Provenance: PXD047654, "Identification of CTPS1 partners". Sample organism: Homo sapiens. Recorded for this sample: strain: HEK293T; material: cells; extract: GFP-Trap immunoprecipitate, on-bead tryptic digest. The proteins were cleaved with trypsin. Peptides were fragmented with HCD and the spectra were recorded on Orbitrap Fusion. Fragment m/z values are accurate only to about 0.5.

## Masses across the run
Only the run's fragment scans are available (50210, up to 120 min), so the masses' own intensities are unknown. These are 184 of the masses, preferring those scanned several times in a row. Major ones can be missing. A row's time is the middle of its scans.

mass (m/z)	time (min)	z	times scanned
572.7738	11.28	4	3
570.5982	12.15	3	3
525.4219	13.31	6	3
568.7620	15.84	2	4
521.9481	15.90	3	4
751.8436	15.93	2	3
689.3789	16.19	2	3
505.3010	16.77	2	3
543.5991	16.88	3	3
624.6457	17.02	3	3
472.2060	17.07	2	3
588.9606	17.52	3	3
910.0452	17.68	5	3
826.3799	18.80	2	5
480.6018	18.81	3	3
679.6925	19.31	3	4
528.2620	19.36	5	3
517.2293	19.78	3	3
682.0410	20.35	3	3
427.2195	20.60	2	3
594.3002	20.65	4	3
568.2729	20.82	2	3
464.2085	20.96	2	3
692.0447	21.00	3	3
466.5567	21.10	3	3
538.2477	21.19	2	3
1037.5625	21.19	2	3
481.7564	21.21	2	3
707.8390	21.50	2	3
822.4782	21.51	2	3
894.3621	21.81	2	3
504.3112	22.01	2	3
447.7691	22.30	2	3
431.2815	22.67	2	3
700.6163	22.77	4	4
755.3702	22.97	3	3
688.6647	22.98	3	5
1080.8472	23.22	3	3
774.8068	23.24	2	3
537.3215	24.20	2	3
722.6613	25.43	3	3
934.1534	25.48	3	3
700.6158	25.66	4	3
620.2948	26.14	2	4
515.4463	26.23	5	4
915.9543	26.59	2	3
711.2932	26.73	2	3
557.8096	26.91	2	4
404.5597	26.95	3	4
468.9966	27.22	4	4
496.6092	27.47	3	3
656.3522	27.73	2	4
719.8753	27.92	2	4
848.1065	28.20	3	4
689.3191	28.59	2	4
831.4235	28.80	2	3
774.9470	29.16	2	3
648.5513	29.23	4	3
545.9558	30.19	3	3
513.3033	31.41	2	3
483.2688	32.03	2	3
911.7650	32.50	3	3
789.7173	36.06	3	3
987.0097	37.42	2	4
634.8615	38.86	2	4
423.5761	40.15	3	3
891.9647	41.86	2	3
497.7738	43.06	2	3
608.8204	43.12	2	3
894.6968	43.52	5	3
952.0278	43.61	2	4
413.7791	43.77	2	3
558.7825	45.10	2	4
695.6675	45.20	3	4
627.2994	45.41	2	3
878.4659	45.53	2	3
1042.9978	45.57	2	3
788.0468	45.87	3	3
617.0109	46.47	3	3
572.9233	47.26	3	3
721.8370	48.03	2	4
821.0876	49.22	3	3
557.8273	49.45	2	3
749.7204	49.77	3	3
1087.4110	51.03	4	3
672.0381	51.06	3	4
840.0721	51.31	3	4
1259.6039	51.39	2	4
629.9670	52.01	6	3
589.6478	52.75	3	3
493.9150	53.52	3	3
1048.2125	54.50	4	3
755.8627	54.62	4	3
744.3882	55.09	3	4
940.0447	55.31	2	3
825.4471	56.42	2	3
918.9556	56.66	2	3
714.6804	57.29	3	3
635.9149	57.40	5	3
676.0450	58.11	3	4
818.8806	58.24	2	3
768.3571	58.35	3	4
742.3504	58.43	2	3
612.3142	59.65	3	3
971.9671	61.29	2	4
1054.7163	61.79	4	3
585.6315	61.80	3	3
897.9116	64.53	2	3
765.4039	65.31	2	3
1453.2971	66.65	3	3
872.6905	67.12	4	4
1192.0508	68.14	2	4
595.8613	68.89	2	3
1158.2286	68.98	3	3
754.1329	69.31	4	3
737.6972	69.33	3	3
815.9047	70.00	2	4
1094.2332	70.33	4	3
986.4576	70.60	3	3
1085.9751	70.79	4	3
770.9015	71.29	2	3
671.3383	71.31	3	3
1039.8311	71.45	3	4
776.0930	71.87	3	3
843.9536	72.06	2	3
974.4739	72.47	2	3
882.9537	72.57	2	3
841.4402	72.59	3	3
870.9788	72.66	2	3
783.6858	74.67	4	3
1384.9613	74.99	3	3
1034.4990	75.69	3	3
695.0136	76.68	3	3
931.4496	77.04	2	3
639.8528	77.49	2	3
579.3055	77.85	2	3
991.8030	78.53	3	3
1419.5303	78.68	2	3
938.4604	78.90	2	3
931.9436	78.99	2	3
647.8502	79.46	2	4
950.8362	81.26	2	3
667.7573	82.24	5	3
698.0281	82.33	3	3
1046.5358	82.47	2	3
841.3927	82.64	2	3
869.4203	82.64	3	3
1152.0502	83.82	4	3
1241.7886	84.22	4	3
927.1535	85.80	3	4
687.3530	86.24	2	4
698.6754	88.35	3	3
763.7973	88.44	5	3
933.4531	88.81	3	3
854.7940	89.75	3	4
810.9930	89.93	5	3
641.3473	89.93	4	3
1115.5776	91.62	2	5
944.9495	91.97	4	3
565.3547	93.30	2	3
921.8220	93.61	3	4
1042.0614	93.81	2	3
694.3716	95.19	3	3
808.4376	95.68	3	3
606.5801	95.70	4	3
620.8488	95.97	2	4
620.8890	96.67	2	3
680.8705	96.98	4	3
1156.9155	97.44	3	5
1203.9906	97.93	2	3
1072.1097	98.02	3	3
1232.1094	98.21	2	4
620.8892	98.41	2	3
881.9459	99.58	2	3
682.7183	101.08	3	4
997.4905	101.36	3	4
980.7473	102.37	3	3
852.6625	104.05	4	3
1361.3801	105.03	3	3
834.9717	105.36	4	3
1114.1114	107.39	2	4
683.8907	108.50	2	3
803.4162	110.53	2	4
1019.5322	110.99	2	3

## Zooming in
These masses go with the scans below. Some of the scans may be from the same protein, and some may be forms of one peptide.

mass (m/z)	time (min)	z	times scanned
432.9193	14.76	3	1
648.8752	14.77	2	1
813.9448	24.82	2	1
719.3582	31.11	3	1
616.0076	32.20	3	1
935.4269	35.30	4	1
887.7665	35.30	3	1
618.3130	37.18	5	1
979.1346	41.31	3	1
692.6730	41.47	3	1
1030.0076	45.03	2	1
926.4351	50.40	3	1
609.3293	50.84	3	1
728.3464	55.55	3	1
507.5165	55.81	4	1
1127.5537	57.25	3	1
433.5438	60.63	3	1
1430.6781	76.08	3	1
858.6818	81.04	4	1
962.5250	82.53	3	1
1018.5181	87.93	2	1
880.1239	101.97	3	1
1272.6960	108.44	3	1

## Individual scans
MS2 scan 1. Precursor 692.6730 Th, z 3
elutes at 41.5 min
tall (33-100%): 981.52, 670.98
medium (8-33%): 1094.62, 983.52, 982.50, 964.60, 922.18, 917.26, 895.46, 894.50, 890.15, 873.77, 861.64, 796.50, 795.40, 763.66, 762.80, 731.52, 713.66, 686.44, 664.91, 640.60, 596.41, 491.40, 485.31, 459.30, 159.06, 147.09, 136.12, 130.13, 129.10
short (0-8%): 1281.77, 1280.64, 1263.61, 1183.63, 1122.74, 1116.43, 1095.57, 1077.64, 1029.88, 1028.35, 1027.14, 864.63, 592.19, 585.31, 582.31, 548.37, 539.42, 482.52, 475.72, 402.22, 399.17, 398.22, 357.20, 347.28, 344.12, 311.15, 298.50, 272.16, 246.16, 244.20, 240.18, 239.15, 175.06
Likeliest peptide: KQDLYM(+15.99)WLSNSPHGPSAK via the M+1 peak
Reliability: very high
Source protein: Ribosome biogenesis protein BRX1 homolog (BRIX1, Q8TDN6)
Ions assigned: y1-18 or b2^2 at 129.10, immonium Y at 136.12, y1 at 147.09, immonium W at 159.06, b2-18 at 239.15, b2-17 at 240.18, y7^2 at 347.28, b6^2 at 398.22, y4 at 402.22, y5 at 459.30, b4 at 485.31, y10^2 or b7^2 at 491.40, b9-18^2 at 582.31, y6 at 596.41, p-18^3 at 686.44, b12-18^2 at 731.52, b6 at 795.40, y9 at 894.50, y9 13C at 895.46, y10 or b7 at 981.52, y11 or b8 at 1094.62, y12-17 at 1263.61, y12 at 1280.64, y12 13C at 1281.77

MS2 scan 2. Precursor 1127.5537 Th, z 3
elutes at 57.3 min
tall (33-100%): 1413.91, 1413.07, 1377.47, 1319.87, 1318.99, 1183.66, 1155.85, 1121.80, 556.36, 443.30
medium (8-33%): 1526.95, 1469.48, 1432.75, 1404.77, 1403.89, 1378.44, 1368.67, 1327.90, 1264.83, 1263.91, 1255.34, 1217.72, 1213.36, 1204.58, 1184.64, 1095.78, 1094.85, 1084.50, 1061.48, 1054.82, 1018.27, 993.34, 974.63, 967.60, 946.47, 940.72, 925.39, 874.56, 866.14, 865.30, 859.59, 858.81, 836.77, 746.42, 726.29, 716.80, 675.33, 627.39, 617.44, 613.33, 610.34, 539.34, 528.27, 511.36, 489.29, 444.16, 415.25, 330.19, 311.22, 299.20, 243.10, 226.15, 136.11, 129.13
Likeliest peptide: LSQNIAVQTDFKTADSEVNTDQDIEKNLDK via the M+1 peak
Reliability: low
Lower-ranked matches: LSQNIAVQ(+0.98)TDFKTADSEVNTDQDIEKNLDK, very low
A deamidated peptide is hard to tell from a heavier isotope of the unmodified one.
Source protein: RING finger protein 214 (RNF214, Q8ND24), if the peptide is right
Ions assigned, assuming the first: y1-18 at 129.13, b3-18 at 311.22, a4 at 415.25, b4 at 443.30, b4 13C at 444.16, y4 at 489.29, b5-17 at 539.34, b5 at 556.36, b6-17 at 610.34, y5 at 617.44, b6 at 627.39, b7 at 726.29, y6 at 746.42, y7 at 859.59, y15^2 at 874.56, b17^2 at 925.39, y17^2 at 967.60, y8 or b18^2 at 974.63, y18^2 or y27^3 at 1018.27, y20^2 at 1155.85, y21^2 at 1213.36, y10 or b11 at 1217.72, y22^2 at 1263.91, y11 or y23-18^2 at 1318.99, y23^2 at 1327.90, y24^2 at 1377.47, y25-18^2 at 1403.89, y25^2 at 1413.07, y12 at 1432.75, y26^2 at 1469.48

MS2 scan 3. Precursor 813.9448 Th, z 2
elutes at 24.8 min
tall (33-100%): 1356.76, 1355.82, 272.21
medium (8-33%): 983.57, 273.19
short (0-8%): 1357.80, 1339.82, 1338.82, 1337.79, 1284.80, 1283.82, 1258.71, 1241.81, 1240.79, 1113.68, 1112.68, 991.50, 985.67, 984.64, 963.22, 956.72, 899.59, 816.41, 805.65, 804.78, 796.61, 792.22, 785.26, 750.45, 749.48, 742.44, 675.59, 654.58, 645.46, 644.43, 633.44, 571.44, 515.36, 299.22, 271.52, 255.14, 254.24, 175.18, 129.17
Likeliest peptide: AARELLTLDEKDPR
Reliability: very high
Source protein: Small ribosomal subunit protein uS4 (RPS9, P46781)
Ions assigned: y1 at 175.18, y2-18 at 254.24, y2-17 at 255.14, y2 at 272.21, b3 at 299.22, y4 at 515.36, y5 at 644.43, y5 13C at 645.46, y6-17 at 742.44, b9 at 983.57, b9 13C at 984.64, b10 at 1112.68, b10 13C at 1113.68, b11 at 1240.79, b11 13C at 1241.81, b12-18 at 1337.79, b12 at 1355.82, b12 13C at 1356.76

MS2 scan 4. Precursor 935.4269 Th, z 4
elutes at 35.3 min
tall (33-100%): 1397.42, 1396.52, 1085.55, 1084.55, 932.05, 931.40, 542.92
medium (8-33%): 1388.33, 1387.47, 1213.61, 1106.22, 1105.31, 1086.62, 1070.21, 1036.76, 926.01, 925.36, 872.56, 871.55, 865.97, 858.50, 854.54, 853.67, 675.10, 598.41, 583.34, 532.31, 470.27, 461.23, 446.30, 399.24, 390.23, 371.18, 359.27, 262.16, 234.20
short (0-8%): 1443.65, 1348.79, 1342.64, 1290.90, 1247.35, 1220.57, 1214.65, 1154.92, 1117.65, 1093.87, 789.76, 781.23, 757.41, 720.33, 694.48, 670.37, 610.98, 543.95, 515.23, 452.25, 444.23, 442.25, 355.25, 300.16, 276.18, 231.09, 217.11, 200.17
Likeliest peptide: NFQAATESVPNSGNIHNGSLEQTEEPETSSHSPSR
Reliability: very high
Source protein: Protein FAM193A (FAM193A, P78312)
Ions assigned: a2 at 234.20, y2 or b2 at 262.16, y3 at 359.27, b3 at 390.23, b4-17 at 444.23, y4 at 446.30, b4 at 461.23, b5-17 at 515.23, b5 at 532.31, y10^2 at 542.92, y5 at 583.34, y6 at 670.37, y7 at 757.41, y8 at 858.50, y19^2 at 1036.76, y30^3 at 1070.21, y10 at 1084.55, y10 13C at 1085.55, y31^3 at 1093.87, y20^2 at 1105.31, y11 at 1213.61, y11 13C at 1214.65, y23^2 at 1247.35, y24^2 at 1290.90, y12 at 1342.64, y26^2 at 1396.52, y13 at 1443.65

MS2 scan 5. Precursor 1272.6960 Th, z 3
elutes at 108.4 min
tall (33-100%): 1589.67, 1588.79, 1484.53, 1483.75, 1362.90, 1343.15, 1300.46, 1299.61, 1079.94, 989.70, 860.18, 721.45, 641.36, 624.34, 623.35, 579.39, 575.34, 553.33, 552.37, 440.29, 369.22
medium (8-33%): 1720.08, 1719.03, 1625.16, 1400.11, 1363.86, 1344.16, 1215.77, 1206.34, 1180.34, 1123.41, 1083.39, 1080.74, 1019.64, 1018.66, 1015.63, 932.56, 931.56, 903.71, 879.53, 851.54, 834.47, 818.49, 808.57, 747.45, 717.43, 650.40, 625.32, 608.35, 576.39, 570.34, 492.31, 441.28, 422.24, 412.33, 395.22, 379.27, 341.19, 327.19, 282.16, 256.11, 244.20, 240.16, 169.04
Likeliest peptide: NSPTGLAPLPALSPAALSPAALSPASTPHLANLAAPSFPK
Reliability: high
Source protein: Protein FAM193A (FAM193A, P78312)
Ions assigned: y2 at 244.20, b3-17 at 282.16, b6-18 at 552.37, b6-17 at 553.33, b6 at 570.34, y5 at 575.34, y5 13C at 576.39, b7-18 at 623.35, b7-17 at 624.34, b7-17 13C at 625.32, b7 at 641.36, y7 at 717.43, y26^3 or b9-17 at 834.47, b9 at 851.54, y17^2 at 860.18, y18^2 at 903.71, b10-17 at 931.56, y10 at 1015.63, y22^2 at 1079.94, y34^3 at 1083.39, y23^2 at 1123.41, y27^2 at 1299.61, y28^2 at 1343.15, y13 at 1362.90, y13 13C at 1363.86, y31^2 at 1483.75, y33^2 at 1588.79, y17 at 1719.03, y17 13C at 1720.08

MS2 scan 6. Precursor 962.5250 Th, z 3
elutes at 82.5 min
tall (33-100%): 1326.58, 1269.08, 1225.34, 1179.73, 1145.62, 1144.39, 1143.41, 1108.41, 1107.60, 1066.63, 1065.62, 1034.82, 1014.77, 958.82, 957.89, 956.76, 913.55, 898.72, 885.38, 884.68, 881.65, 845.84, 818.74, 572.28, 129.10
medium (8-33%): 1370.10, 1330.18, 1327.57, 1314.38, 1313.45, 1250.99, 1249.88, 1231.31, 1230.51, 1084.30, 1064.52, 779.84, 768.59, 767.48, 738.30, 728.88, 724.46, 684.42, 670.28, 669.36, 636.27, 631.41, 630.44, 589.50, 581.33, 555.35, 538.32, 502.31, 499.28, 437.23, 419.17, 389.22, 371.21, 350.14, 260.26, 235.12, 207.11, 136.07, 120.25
Likeliest peptide: FSDSYASVIKALEHSALAINHKLEIK via the M+1 peak
Reliability: high
Source protein: CTP synthase 1 (CTPS1, P17812)
Ions assigned: y1-18 at 129.10, immonium Y at 136.07, a2 at 207.11, b2 at 235.12, y2 at 260.26, b3 at 350.14, y3-18 at 371.21, y3 at 389.22, b4-18 at 419.17, b4 at 437.23, y4 at 502.31, y5 at 630.44, y6 at 767.48, b15^2 at 818.74, y23^3 at 845.84, y7 at 881.65, y25^3 or b25^3 at 913.55, y18^2 at 1014.77, y19^2 at 1064.52, y9 at 1065.62, y9 13C at 1066.63, y20^2 at 1107.60, y21^2 at 1143.41, y11 at 1249.88, y11 13C at 1250.99, b24^2 at 1313.45, b25^2 at 1370.10

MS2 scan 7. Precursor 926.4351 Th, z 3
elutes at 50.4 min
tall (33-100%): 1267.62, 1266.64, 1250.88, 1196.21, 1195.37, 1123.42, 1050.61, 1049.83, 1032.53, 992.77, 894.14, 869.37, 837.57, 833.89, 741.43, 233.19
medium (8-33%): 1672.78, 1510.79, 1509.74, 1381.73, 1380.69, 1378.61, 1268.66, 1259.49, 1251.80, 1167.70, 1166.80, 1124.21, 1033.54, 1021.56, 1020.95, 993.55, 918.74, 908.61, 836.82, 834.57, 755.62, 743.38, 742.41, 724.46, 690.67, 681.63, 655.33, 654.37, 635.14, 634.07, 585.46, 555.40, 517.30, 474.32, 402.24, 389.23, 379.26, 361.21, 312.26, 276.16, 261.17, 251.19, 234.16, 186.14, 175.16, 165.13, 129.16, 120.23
Likeliest peptide: IFQGSFGGPTLYENPHYQSPNMHR
Reliability: very high
Source protein: Ribosome biogenesis protein BRX1 homolog (BRIX1, Q8TDN6)
Ions assigned: immonium F at 120.23, y1 at 175.16, a2 at 233.19, b2 at 261.17, y2 at 312.26, a3 at 361.21, b3 at 389.23, y9^2 at 585.46, y10^2 at 634.07, y5 at 654.37, y5 13C at 655.33, y6-17 at 724.46, y6 at 741.43, y6 13C at 742.41, y12^2 at 755.62, y13^2 at 836.82, y7 at 869.37, y16^2 at 992.77, y17^2 at 1020.95, y8 at 1032.53, y8 13C at 1033.54, y18^2 at 1049.83, y19^2 at 1123.42, y20^2 at 1166.80, y21^2 at 1195.37, y22^2 at 1259.49, y10 at 1266.64, y10 13C at 1267.62, y11 at 1380.69, y11 13C at 1381.73, y12 at 1509.74, y12 13C at 1510.79, y13 at 1672.78

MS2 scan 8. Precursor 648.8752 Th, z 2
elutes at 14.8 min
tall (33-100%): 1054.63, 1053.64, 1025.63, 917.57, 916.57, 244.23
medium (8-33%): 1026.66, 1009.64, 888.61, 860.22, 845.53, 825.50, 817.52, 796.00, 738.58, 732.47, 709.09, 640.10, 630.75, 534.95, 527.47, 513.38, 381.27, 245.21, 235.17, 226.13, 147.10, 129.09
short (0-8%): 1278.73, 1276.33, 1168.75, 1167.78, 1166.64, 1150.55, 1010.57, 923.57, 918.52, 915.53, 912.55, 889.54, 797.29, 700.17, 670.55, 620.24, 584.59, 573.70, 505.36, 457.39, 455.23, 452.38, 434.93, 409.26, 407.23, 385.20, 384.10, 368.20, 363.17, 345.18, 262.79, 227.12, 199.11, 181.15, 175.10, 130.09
Likeliest peptide: LDRLAYIAHPK
Reliability: very high
Source protein: Large ribosomal subunit protein eL29 (RPL29, P47914)
Ions assigned: y1-18 at 129.09, y1 at 147.10, y2-18 at 226.13, y2 at 244.23, y3-18 at 363.17, b3-17 at 368.20, y3 at 381.27, b3 at 385.20, y4 at 452.38, b9^2 at 527.47, y9^2 at 534.95, p-18^2 at 640.10, b6 at 732.47, a7 at 817.52, b7 at 845.53, a8 at 888.61, y8 at 912.55, b8 at 916.57, b8 13C at 917.57, a9 at 1025.63, b9 at 1053.64, b9 13C at 1054.63, y10-17 at 1166.64, y10-17 13C at 1167.78

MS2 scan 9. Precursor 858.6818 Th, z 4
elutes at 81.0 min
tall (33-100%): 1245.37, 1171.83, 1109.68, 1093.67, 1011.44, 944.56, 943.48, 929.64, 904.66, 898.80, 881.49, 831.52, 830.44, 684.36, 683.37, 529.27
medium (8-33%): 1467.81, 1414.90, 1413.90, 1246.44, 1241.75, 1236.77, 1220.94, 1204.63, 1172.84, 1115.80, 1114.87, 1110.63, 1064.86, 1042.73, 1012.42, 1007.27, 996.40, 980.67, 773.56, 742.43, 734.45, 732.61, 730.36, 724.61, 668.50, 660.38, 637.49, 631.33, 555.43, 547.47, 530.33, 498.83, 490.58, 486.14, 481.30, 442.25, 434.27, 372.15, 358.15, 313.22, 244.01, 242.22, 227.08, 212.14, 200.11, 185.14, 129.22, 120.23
Likeliest peptide: RGAEDPGFIFNNEQLAQMNEQLAQVNELKK
Reliability: very high
Source protein: Shugoshin 2 (SGO2, Q562F6)
Ions assigned: immonium F at 120.23, a1 or y1-18 at 129.22, b5 at 529.27, b5 13C at 530.33, y5 at 631.33, b7 at 683.37, b7 13C at 684.36, b13^2 at 724.61, y6 at 730.36, b8 at 830.44, b8 13C at 831.52, y8 at 929.64, b9 at 943.48, y26^3 at 1007.27, y9 at 1042.73, y19^2 at 1114.87, y20^2 at 1171.83, b11 at 1204.63, y21^2 at 1245.37, y12 at 1413.90, y12 13C at 1414.90

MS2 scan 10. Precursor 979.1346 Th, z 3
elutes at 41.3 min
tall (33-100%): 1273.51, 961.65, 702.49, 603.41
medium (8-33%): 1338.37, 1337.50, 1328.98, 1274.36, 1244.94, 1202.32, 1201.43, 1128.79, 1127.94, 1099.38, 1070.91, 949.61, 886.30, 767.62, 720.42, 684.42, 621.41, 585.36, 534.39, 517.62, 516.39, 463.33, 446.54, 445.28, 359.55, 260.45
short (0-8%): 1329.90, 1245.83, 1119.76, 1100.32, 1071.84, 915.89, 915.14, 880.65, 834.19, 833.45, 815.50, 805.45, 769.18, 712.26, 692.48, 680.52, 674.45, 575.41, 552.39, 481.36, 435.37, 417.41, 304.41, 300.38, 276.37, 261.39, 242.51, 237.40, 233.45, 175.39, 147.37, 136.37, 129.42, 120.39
Likeliest peptide: IFQGSFGGPTLYENPHYQSPN(+0.98)MHRR via the M+1 peak
Reliability: low
Lower-ranked matches: IFQGSFGGPTLYENPHYQ(+0.98)SPNMHRR via the M+1 peak, very low; IFQGSFGGPTLYEN(+0.98)PHYQSPNMHRR via the M+1 peak, very low
Source protein: Ribosome biogenesis protein BRX1 homolog (BRIX1, Q8TDN6)
Ions assigned, assuming the first: y4^2 at 300.38, b9^2 or b4 at 446.54, b5-17 at 516.39, b6 at 680.52, y11^2 at 712.26, b7-17 at 720.42, y13^2 at 834.19, y23-18^3 at 886.30, y17^2 at 1070.91, y18^2 at 1099.38, y19^2 at 1127.94, y20^2 at 1201.43, y21^2 at 1244.94, y22^2 at 1273.51, y23^2 at 1337.50

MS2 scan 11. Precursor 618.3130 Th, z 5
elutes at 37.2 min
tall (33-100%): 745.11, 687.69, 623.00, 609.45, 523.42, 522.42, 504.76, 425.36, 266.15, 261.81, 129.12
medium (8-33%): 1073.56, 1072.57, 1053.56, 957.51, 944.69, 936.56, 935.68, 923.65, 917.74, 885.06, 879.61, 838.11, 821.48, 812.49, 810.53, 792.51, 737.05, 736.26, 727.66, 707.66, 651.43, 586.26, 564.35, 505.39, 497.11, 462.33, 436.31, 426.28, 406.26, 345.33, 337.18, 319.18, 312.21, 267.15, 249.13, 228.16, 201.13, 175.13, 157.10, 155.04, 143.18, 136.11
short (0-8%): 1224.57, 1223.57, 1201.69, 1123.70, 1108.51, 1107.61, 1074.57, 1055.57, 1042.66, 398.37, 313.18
Likeliest peptide: HQAVQLPREGQEDQGLTKDFSNSPLHR
Reliability: very high
Source protein: Polypyrimidine tract-binding protein 3 (PTBP3, O95758)
Ions assigned: y1 at 175.13, b2-17 at 249.13, y4^2 at 261.81, b2 at 266.15, y2 at 312.21, b3-18 at 319.18, b3 at 337.18, y3 at 425.36, y3 13C at 426.28, b4 at 436.31, b13^3 at 497.11, y4-17 at 505.39, y4 at 522.42, y4 13C at 523.42, b5 at 564.35, y5 at 609.45, b11^2 at 623.00, y11^2 at 651.43, b12^2 at 687.69, y13-18^2 at 727.66, b13^2 at 745.11, y7-18 at 792.51, y7 at 810.53, b16-18^2 or y23^3 at 885.06, b17-18^2 or y25-18^3 at 935.68, b17^2 at 944.69, y8 at 957.51, b9-17 at 1042.66, y9-17 at 1055.57, y9 at 1072.57, y9 13C at 1073.56

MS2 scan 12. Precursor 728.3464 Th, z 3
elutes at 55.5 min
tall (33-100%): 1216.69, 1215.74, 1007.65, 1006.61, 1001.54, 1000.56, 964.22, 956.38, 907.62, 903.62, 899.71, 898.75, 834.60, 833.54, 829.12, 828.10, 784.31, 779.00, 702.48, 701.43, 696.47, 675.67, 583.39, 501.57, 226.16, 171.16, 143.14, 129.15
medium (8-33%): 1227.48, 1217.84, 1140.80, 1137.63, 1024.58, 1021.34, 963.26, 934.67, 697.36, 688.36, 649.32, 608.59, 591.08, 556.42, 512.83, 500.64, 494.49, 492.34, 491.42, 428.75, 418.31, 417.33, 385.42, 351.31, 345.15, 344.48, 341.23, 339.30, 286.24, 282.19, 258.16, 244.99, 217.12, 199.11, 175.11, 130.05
Likeliest peptide: SPAEMVLETLMM(+15.99)ELTGQMR
Reliability: low
Lower-ranked matches: SPAEMVLETLM(+15.99)MELTGQMR, very low; SPAEM(+15.99)VLETLMMELTGQMR, very low
The peaks do not settle the modification site.
Source protein: Protein RD3 (RD3, Q7Z3Z2)
Ions assigned, assuming the first: y1 at 175.11, b4 at 385.42, y4 or y8^2 at 491.42, b12^2 at 675.67, y6-17 at 688.36

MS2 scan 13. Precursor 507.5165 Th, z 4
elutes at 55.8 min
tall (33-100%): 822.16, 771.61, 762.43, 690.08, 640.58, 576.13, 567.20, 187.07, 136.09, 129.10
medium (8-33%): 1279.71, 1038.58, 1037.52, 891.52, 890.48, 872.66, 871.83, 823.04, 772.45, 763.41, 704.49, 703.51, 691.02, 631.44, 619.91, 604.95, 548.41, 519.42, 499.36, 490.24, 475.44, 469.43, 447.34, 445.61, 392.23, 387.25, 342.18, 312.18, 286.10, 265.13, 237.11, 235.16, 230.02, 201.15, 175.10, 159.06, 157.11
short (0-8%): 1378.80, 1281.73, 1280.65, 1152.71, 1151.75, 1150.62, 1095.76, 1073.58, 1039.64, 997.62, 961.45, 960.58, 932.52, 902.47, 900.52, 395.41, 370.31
Likeliest peptide: VGEVTYVELFKDAEGKSR
Reliability: very high
Source protein: Myelin expression factor 2 (MYEF2, Q9P2K5)
Ions assigned: a2 at 129.10, immonium Y at 136.09, b2 at 157.11, y1 at 175.10, b3 at 286.10, y4 at 447.34, y9^2 at 519.42, y14^3 at 548.41, y10^2 or y5 at 576.13, y11-18^2 or b6-18 at 631.44, y11^2 at 640.58, y12^2 at 690.08, y7 at 762.43, y7 13C at 763.41, y13^2 at 771.61, y14^2 at 822.16, y15^2 at 871.83, y8 at 890.48, y8 13C at 891.52, y9 at 1037.52, y9 13C at 1038.58, y10 at 1150.62, y10 13C at 1151.75, y11 at 1279.71, y11 13C at 1280.65, y12 at 1378.80

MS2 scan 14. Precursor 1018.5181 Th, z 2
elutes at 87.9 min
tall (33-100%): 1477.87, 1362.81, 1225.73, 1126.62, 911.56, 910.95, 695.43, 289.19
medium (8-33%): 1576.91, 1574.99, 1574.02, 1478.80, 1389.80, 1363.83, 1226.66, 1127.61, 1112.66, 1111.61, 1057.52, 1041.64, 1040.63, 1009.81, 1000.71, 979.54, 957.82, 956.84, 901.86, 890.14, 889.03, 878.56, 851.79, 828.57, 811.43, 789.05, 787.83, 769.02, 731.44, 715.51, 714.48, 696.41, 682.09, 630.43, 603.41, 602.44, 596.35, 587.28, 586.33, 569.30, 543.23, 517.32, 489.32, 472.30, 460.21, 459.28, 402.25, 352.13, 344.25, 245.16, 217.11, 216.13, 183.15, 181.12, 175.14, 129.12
Likeliest peptide: SQPFVDHVFTFTILDNR
Reliability: very high
Source protein: Ribosome biogenesis protein BRX1 homolog (BRIX1, Q8TDN6)
Ions assigned: y1 at 175.14, b2 at 216.13, y2 at 289.19, b4 at 460.21, y4 at 517.32, y5 at 630.43, y11^2 at 682.09, y6-17 at 714.48, y6 at 731.44, y13^2 at 789.05, b7 at 811.43, y7 at 878.56, y15^2 at 910.95, y8 at 979.54, p-18^2 at 1009.81, b9 at 1057.52, y9 at 1126.62, y9 13C at 1127.61, y10 at 1225.73, y10 13C at 1226.66, y11 at 1362.81, y11 13C at 1363.83, y12 at 1477.87, y12 13C at 1478.80, y13 at 1576.91

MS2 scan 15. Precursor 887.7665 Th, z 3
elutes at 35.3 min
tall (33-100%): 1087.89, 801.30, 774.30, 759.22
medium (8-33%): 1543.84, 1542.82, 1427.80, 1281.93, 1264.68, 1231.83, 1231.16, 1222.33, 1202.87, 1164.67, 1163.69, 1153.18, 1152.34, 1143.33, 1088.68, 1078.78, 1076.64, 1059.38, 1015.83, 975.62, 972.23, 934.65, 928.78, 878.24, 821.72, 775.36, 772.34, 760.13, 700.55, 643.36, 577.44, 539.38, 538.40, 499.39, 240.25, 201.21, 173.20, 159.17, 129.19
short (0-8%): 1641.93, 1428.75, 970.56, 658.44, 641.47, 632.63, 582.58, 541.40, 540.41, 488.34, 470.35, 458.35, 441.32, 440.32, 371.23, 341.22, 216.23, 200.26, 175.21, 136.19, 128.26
Likeliest peptide: VTGTEGSSSTLVDYTSTSSTGGSPVRK
Reliability: very high
Source protein: E3 ubiquitin-protein ligase RBBP6 (RBBP6, Q7Z6E9)
Ions assigned: y1-18 at 129.19, immonium Y at 136.19, a2 at 173.20, b2 at 201.21, b3-18 at 240.25, b4-18 at 341.22, b5-18 at 470.35, b5 at 488.34, y4 at 499.39, y12^2 at 582.58, y6 at 643.36, y7 at 700.55, y15^2 at 772.34, y8 at 801.30, y16^2 at 821.72, y17^2 at 878.24, y18^2 at 928.78, y19^2 at 972.23, y10 at 975.62, y20^2 at 1015.83, y21^2 at 1059.38, y11 at 1076.64, y22-18^2 at 1078.78, y22^2 at 1087.89, y23-18^2 at 1143.33, y23^2 at 1152.34, y12 at 1163.69, y12 13C at 1164.67, y24^2 at 1202.87, y25-18^2 at 1222.33, y25^2 at 1231.16, y13 at 1264.68, y26^2 at 1281.93, y14 at 1427.80, y14 13C at 1428.75, y15 at 1542.82, y15 13C at 1543.84, y16 at 1641.93

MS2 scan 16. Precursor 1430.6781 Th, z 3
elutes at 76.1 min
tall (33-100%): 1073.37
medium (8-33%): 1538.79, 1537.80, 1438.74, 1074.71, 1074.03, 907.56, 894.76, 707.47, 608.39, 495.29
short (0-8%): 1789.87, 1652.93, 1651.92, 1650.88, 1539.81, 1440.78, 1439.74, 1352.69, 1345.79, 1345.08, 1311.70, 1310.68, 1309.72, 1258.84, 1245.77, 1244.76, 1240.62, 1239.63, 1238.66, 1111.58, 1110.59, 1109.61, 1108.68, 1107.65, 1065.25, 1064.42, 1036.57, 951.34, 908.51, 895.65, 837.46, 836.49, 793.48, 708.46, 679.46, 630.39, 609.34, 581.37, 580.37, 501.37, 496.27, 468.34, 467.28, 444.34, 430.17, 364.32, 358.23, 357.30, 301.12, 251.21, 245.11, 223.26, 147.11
Likeliest peptide: EAGHSVSGIYMIKPENSNGPM(+15.99)QLWCENSLDPGGWTVIQK via the M+1 peak
Reliability: very low
Lower-ranked matches: EAGHSVSGIYM(+15.99)IKPENSNGPMQLWCENSLDPGGWTVIQK via the M+1 peak, very low; EAGHSVSGIYMIKPENSNGPMQLWCENSLDPGGW(+15.99)TVIQK via the M+1 peak, very low
The peaks do not settle the modification site.
Source protein: Angiopoietin-related protein 1 (ANGPTL1, O95841), if the peptide is right
Ions assigned, assuming the first: y1 at 147.11, b10^2 at 501.37, b8-18 at 707.47, b8-18 13C at 708.46

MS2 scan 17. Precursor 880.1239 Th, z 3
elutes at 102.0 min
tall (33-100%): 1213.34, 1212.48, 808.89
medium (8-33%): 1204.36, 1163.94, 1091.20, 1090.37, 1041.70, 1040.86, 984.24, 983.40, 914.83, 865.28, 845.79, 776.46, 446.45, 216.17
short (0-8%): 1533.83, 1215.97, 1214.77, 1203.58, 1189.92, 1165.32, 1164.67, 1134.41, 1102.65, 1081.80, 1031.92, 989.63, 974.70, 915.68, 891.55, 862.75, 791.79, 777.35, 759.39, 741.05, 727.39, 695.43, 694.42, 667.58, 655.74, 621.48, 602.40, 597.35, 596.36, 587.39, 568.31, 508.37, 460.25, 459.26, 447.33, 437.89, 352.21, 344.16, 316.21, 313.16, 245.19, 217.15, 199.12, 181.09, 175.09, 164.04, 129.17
Relative to scan 14, the neutral mass is about 602.33 Da heavier. Shared peaks include that scan's b2 and y1. Shifted by that mass, divided by the ion's charge: scan 14's y2 to 891.55 (y6 here), y11^2 to 983.40 (y15^2 here), y13^2 to 1090.37 (y17^2 here), y15^2 to 1212.48 (y19^2 here).
Likeliest peptide: SQPFVDHVFTFTILDNRIWFR
Reliability: very high
Source protein: Ribosome biogenesis protein BRX1 homolog (BRIX1, Q8TDN6)
Ions assigned: y1 at 175.09, b2-17 at 199.12, b2 at 216.17, b3 at 313.16, y6^2 at 446.45, y15^3 at 655.74, y17^3 at 727.39, y11^2 at 741.05, y18^3 at 776.46, y12^2 at 791.79, y19^3 at 808.89, y13^2 at 865.28, y6 at 891.55, y14^2 at 914.83, y15^2 at 983.40, y16^2 at 1040.86, y17^2 at 1090.37, y8-17 at 1102.65, y18^2 at 1163.94, y19^2 at 1212.48, y9-18 at 1214.77, y9-18 13C at 1215.97

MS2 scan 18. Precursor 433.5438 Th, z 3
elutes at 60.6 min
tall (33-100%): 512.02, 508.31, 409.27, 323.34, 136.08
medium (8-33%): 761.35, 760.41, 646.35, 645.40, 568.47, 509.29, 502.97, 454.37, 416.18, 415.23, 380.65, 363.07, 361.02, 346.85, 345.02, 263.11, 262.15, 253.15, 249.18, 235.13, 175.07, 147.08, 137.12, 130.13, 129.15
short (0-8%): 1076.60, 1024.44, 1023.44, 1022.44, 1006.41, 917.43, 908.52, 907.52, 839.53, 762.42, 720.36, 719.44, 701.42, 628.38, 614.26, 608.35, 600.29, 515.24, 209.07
Likeliest peptide: YIDFDHVFSR
Reliability: very high
Source protein: Protein cramped-like (CRAMP1, Q96RY5)
Ions assigned: immonium Y at 136.08, y1 at 175.07, a2 at 249.18, y2 at 262.15, y5^2 at 323.34, y6^2 at 380.65, y3 at 409.27, y7^2 at 454.37, y8-18^2 at 502.97, y4 at 508.31, y4 13C at 509.29, y8^2 at 512.02, y9^2 at 568.47, y5-17 at 628.38, y5 at 645.40, y5 13C at 646.35, y6 at 760.41, y6 13C at 761.35, y7 at 907.52, y8 at 1022.44, y8 13C at 1023.44

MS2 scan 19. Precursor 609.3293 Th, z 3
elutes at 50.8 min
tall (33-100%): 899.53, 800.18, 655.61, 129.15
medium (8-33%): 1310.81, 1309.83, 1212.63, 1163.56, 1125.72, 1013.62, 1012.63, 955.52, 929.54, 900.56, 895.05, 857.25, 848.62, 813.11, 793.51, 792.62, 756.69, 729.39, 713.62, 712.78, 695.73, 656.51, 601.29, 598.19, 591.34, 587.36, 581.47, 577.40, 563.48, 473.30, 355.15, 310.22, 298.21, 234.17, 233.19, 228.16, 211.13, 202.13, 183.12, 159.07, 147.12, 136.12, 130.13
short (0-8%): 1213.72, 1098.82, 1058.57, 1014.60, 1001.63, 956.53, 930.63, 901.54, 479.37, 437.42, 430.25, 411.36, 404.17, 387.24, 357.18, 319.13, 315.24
Likeliest peptide: LNSSDPSLIGLKQYYK
Reliability: very high
Source protein: Probable ATP-dependent RNA helicase DDX20 (DDX20, Q9UHI6)
Ions assigned: y1-18 at 129.15, immonium Y at 136.12, y1 at 147.12, b2-17 at 211.13, b2 at 228.16, b3-17 at 298.21, y2 at 310.22, b3 at 315.24, y11^3 at 437.42, y3 at 473.30, y9^2 at 563.48, y4 at 601.29, y11^2 at 655.61, y12^2 at 712.78, y5 at 729.39, y13^2 at 756.69, y14^2 at 800.18, y15^2 at 857.25, y7 at 899.53, y7 13C at 900.56, y8 at 1012.63, y8 13C at 1013.62, y9 at 1125.72, y10 at 1212.63, y10 13C at 1213.72, y11 at 1309.83, y11 13C at 1310.81

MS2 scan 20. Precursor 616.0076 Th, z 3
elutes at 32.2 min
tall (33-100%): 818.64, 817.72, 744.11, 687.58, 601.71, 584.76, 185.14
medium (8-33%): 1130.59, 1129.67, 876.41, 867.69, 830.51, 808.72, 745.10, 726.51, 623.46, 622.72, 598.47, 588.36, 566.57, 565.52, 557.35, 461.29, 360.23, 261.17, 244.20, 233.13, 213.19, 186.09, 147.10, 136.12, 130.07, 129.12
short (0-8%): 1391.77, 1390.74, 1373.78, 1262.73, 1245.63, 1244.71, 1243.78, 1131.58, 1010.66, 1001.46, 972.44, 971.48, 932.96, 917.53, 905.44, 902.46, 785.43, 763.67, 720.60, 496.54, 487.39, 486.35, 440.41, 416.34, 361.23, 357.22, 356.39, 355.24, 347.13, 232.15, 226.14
Likeliest peptide: LVFLEDGTSQVRKEPK
Reliability: very high
Source protein: MAP7 domain-containing protein 3 (MAP7D3, Q8IWC1)
Ions assigned: y1-18 at 129.12, y1 at 147.10, a2 at 185.14, b2 at 213.19, y2-18 at 226.14, y2 at 244.20, y3-18 at 355.24, b3 at 360.23, y8^2 at 486.35, y13^3 at 496.54, y10^2 at 565.52, y11^2 at 622.72, y12^2 at 687.58, y13^2 at 744.11, y14-18^2 at 808.72, y14^2 at 817.72, y8 at 971.48, y10 at 1129.67, y11 at 1244.71, y11 13C at 1245.63, y12 at 1373.78

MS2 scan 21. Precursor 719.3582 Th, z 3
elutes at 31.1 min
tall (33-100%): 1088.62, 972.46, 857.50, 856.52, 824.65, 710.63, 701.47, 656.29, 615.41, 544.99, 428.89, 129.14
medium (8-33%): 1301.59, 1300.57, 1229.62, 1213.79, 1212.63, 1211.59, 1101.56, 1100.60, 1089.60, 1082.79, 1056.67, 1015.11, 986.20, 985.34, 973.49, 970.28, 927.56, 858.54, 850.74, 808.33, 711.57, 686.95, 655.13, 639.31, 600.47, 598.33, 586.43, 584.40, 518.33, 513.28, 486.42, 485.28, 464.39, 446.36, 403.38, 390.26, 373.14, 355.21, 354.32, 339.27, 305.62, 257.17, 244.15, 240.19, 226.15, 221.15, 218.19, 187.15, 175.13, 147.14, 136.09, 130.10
Likeliest peptide: KGWLDQEDQEAPLQKGDAK
Reliability: very high
Source protein: MAP7 domain-containing protein 3 (MAP7D3, Q8IWC1)
Ions assigned: y1-18 at 129.14, y1 at 147.14, y2 at 218.19, b3-18 at 354.32, b3-17 at 355.21, y4 at 390.26, y8^2 at 428.89, y9^2 at 464.39, b4 at 485.28, y5 at 518.33, b5 at 600.47, b10^2 at 615.41, y8 at 856.52, y9 at 927.56, b17^2 at 970.28, b8 at 972.46, b8 13C at 973.49, y17^2 at 986.20, y10 at 1056.67, b9 at 1100.60, b9 13C at 1101.56, b10-18 at 1211.59, b10 at 1229.62, b11 at 1300.57, b11 13C at 1301.59

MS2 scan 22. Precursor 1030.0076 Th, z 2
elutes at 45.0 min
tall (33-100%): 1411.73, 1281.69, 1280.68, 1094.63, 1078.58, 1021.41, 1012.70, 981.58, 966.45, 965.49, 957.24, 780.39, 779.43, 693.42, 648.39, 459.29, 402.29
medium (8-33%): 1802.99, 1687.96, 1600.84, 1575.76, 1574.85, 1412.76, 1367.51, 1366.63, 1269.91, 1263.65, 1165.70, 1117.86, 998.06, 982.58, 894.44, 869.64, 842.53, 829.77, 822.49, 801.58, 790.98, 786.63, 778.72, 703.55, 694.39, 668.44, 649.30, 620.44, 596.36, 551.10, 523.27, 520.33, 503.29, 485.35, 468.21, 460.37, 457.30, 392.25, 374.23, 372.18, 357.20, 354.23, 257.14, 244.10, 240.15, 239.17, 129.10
Likeliest peptide: KQDLYMWLSNSPHGPSAK
Reliability: very high
Source protein: Ribosome biogenesis protein BRX1 homolog (BRIX1, Q8TDN6)
Ions assigned: y1-18 at 129.10, b2-18 at 239.17, b2-17 at 240.15, b2 at 257.14, b3-18 at 354.23, b3 at 372.18, y4 at 402.29, a4 at 457.30, y5 at 459.29, y5 13C at 460.37, b4-17 at 468.21, b4 at 485.35, y6 at 596.36, a5 at 620.44, b5 at 648.39, b5 13C at 649.30, y7 at 693.42, y7 13C at 694.39, b6 at 779.43, y9 at 894.44, b17^2 or y17-18^2 at 957.24, b7 at 965.49, b7 13C at 966.45, y10 at 981.58, y10 13C at 982.58, p-18^2 at 1021.41, b8 at 1078.58, y11 at 1094.63, b9 at 1165.70, y12-17 at 1263.65, y12 at 1280.68, y12 13C at 1281.69, b11 at 1366.63, b11 13C at 1367.51, y13 at 1411.73, y13 13C at 1412.76, y14 at 1574.85, y14 13C at 1575.76, b13 at 1600.84, y15 at 1687.96, y16 at 1802.99

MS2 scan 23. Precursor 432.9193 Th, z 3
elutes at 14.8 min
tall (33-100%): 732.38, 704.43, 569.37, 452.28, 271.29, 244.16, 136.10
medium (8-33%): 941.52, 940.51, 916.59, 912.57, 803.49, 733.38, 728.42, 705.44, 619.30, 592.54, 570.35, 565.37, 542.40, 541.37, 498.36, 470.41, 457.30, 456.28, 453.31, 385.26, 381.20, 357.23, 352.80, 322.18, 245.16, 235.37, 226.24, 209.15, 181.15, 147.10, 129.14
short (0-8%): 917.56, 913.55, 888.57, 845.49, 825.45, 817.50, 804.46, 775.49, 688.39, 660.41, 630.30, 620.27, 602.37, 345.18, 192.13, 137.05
Same neutral mass as scan 8, in a different charge state and at about the same time. Recurring here: scan 8's b6, b7, b8, y1, y2, y3, y4 and y8.
Likeliest peptide: LDRLAYIAHPK
Reliability: very high
Source protein: Large ribosomal subunit protein eL29 (RPL29, P47914)
Ions assigned: y1-18 at 129.14, immonium Y at 136.10, y1 at 147.10, y2-18 at 226.24, y2 at 244.16, a3 or y9^3 at 357.23, y3 at 381.20, b3 at 385.26, y4 at 452.28, y4 13C at 453.31, b4 at 498.36, y5 at 565.37, b5 at 569.37, b5 13C at 570.35, y10^2 at 592.54, y6 at 728.42, b6 at 732.38, b6 13C at 733.38, b7 at 845.49, y8 at 912.57, y8 13C at 913.55, b8 at 916.59, b8 13C at 917.56

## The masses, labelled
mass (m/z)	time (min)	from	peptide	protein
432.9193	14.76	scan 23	LDRLAYIAHPK	RPL29
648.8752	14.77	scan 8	LDRLAYIAHPK	RPL29
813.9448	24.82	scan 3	AARELLTLDEKDPR	RPS9
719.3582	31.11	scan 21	KGWLDQEDQEAPLQKGDAK	MAP7D3
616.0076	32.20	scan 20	LVFLEDGTSQVRKEPK	MAP7D3
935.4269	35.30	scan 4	NFQAATESVPNSGNIHNGSLEQTEEPETSSHSPSR	FAM193A
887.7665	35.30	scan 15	VTGTEGSSSTLVDYTSTSSTGGSPVRK	RBBP6
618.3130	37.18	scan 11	HQAVQLPREGQEDQGLTKDFSNSPLHR	PTBP3
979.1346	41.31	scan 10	IFQGSFGGPTLYENPHYQSPN(+0.98)MHRR via the M+1 peak (uncertain)	BRIX1
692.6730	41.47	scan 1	KQDLYM(+15.99)WLSNSPHGPSAK via the M+1 peak	BRIX1
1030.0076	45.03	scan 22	KQDLYMWLSNSPHGPSAK	BRIX1
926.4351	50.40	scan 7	IFQGSFGGPTLYENPHYQSPNMHR	BRIX1
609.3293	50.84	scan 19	LNSSDPSLIGLKQYYK	DDX20
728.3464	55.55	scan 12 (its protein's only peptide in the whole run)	SPAEMVLETLMM(+15.99)ELTGQMR (site uncertain)	RD3 (rests on one peptide)
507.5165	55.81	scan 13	VGEVTYVELFKDAEGKSR	MYEF2
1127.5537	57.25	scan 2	LSQNIAVQTDFKTADSEVNTDQDIEKNLDK via the M+1 peak (only a guess)	RNF214, if the peptide is right
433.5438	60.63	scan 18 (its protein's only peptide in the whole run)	YIDFDHVFSR	CRAMP1 (rests on one peptide)
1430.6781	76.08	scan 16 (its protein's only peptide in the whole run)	EAGHSVSGIYMIKPENSNGPM(+15.99)QLWCENSLDPGGWTVIQK via the M+1 peak (only a guess)	ANGPTL1, if the peptide is right (rests on one peptide)
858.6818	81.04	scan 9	RGAEDPGFIFNNEQLAQMNEQLAQVNELKK	SGO2
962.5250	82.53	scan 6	FSDSYASVIKALEHSALAINHKLEIK via the M+1 peak	CTPS1
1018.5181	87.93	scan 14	SQPFVDHVFTFTILDNR	BRIX1
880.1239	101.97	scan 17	SQPFVDHVFTFTILDNRIWFR	BRIX1
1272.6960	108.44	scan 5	NSPTGLAPLPALSPAALSPAALSPASTPHLANLAAPSFPK	FAM193A

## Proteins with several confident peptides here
- Scans 1, 7, 10, 14, 17 and 22: 5 peptides of Ribosome biogenesis protein BRX1 homolog (BRIX1, Q8TDN6). These scans cover residues 123-140, 198-218 and 243-267 of its 353 residues.
- Scans 4 and 5: 2 peptides of Protein FAM193A (FAM193A, P78312). These scans cover residues 665-704 and 954-988 of its 1265 residues.
- Scans 20 and 21: 2 peptides of MAP7 domain-containing protein 3 (MAP7D3, Q8IWC1). These scans cover residues 665-683 and 788-803 of its 876 residues.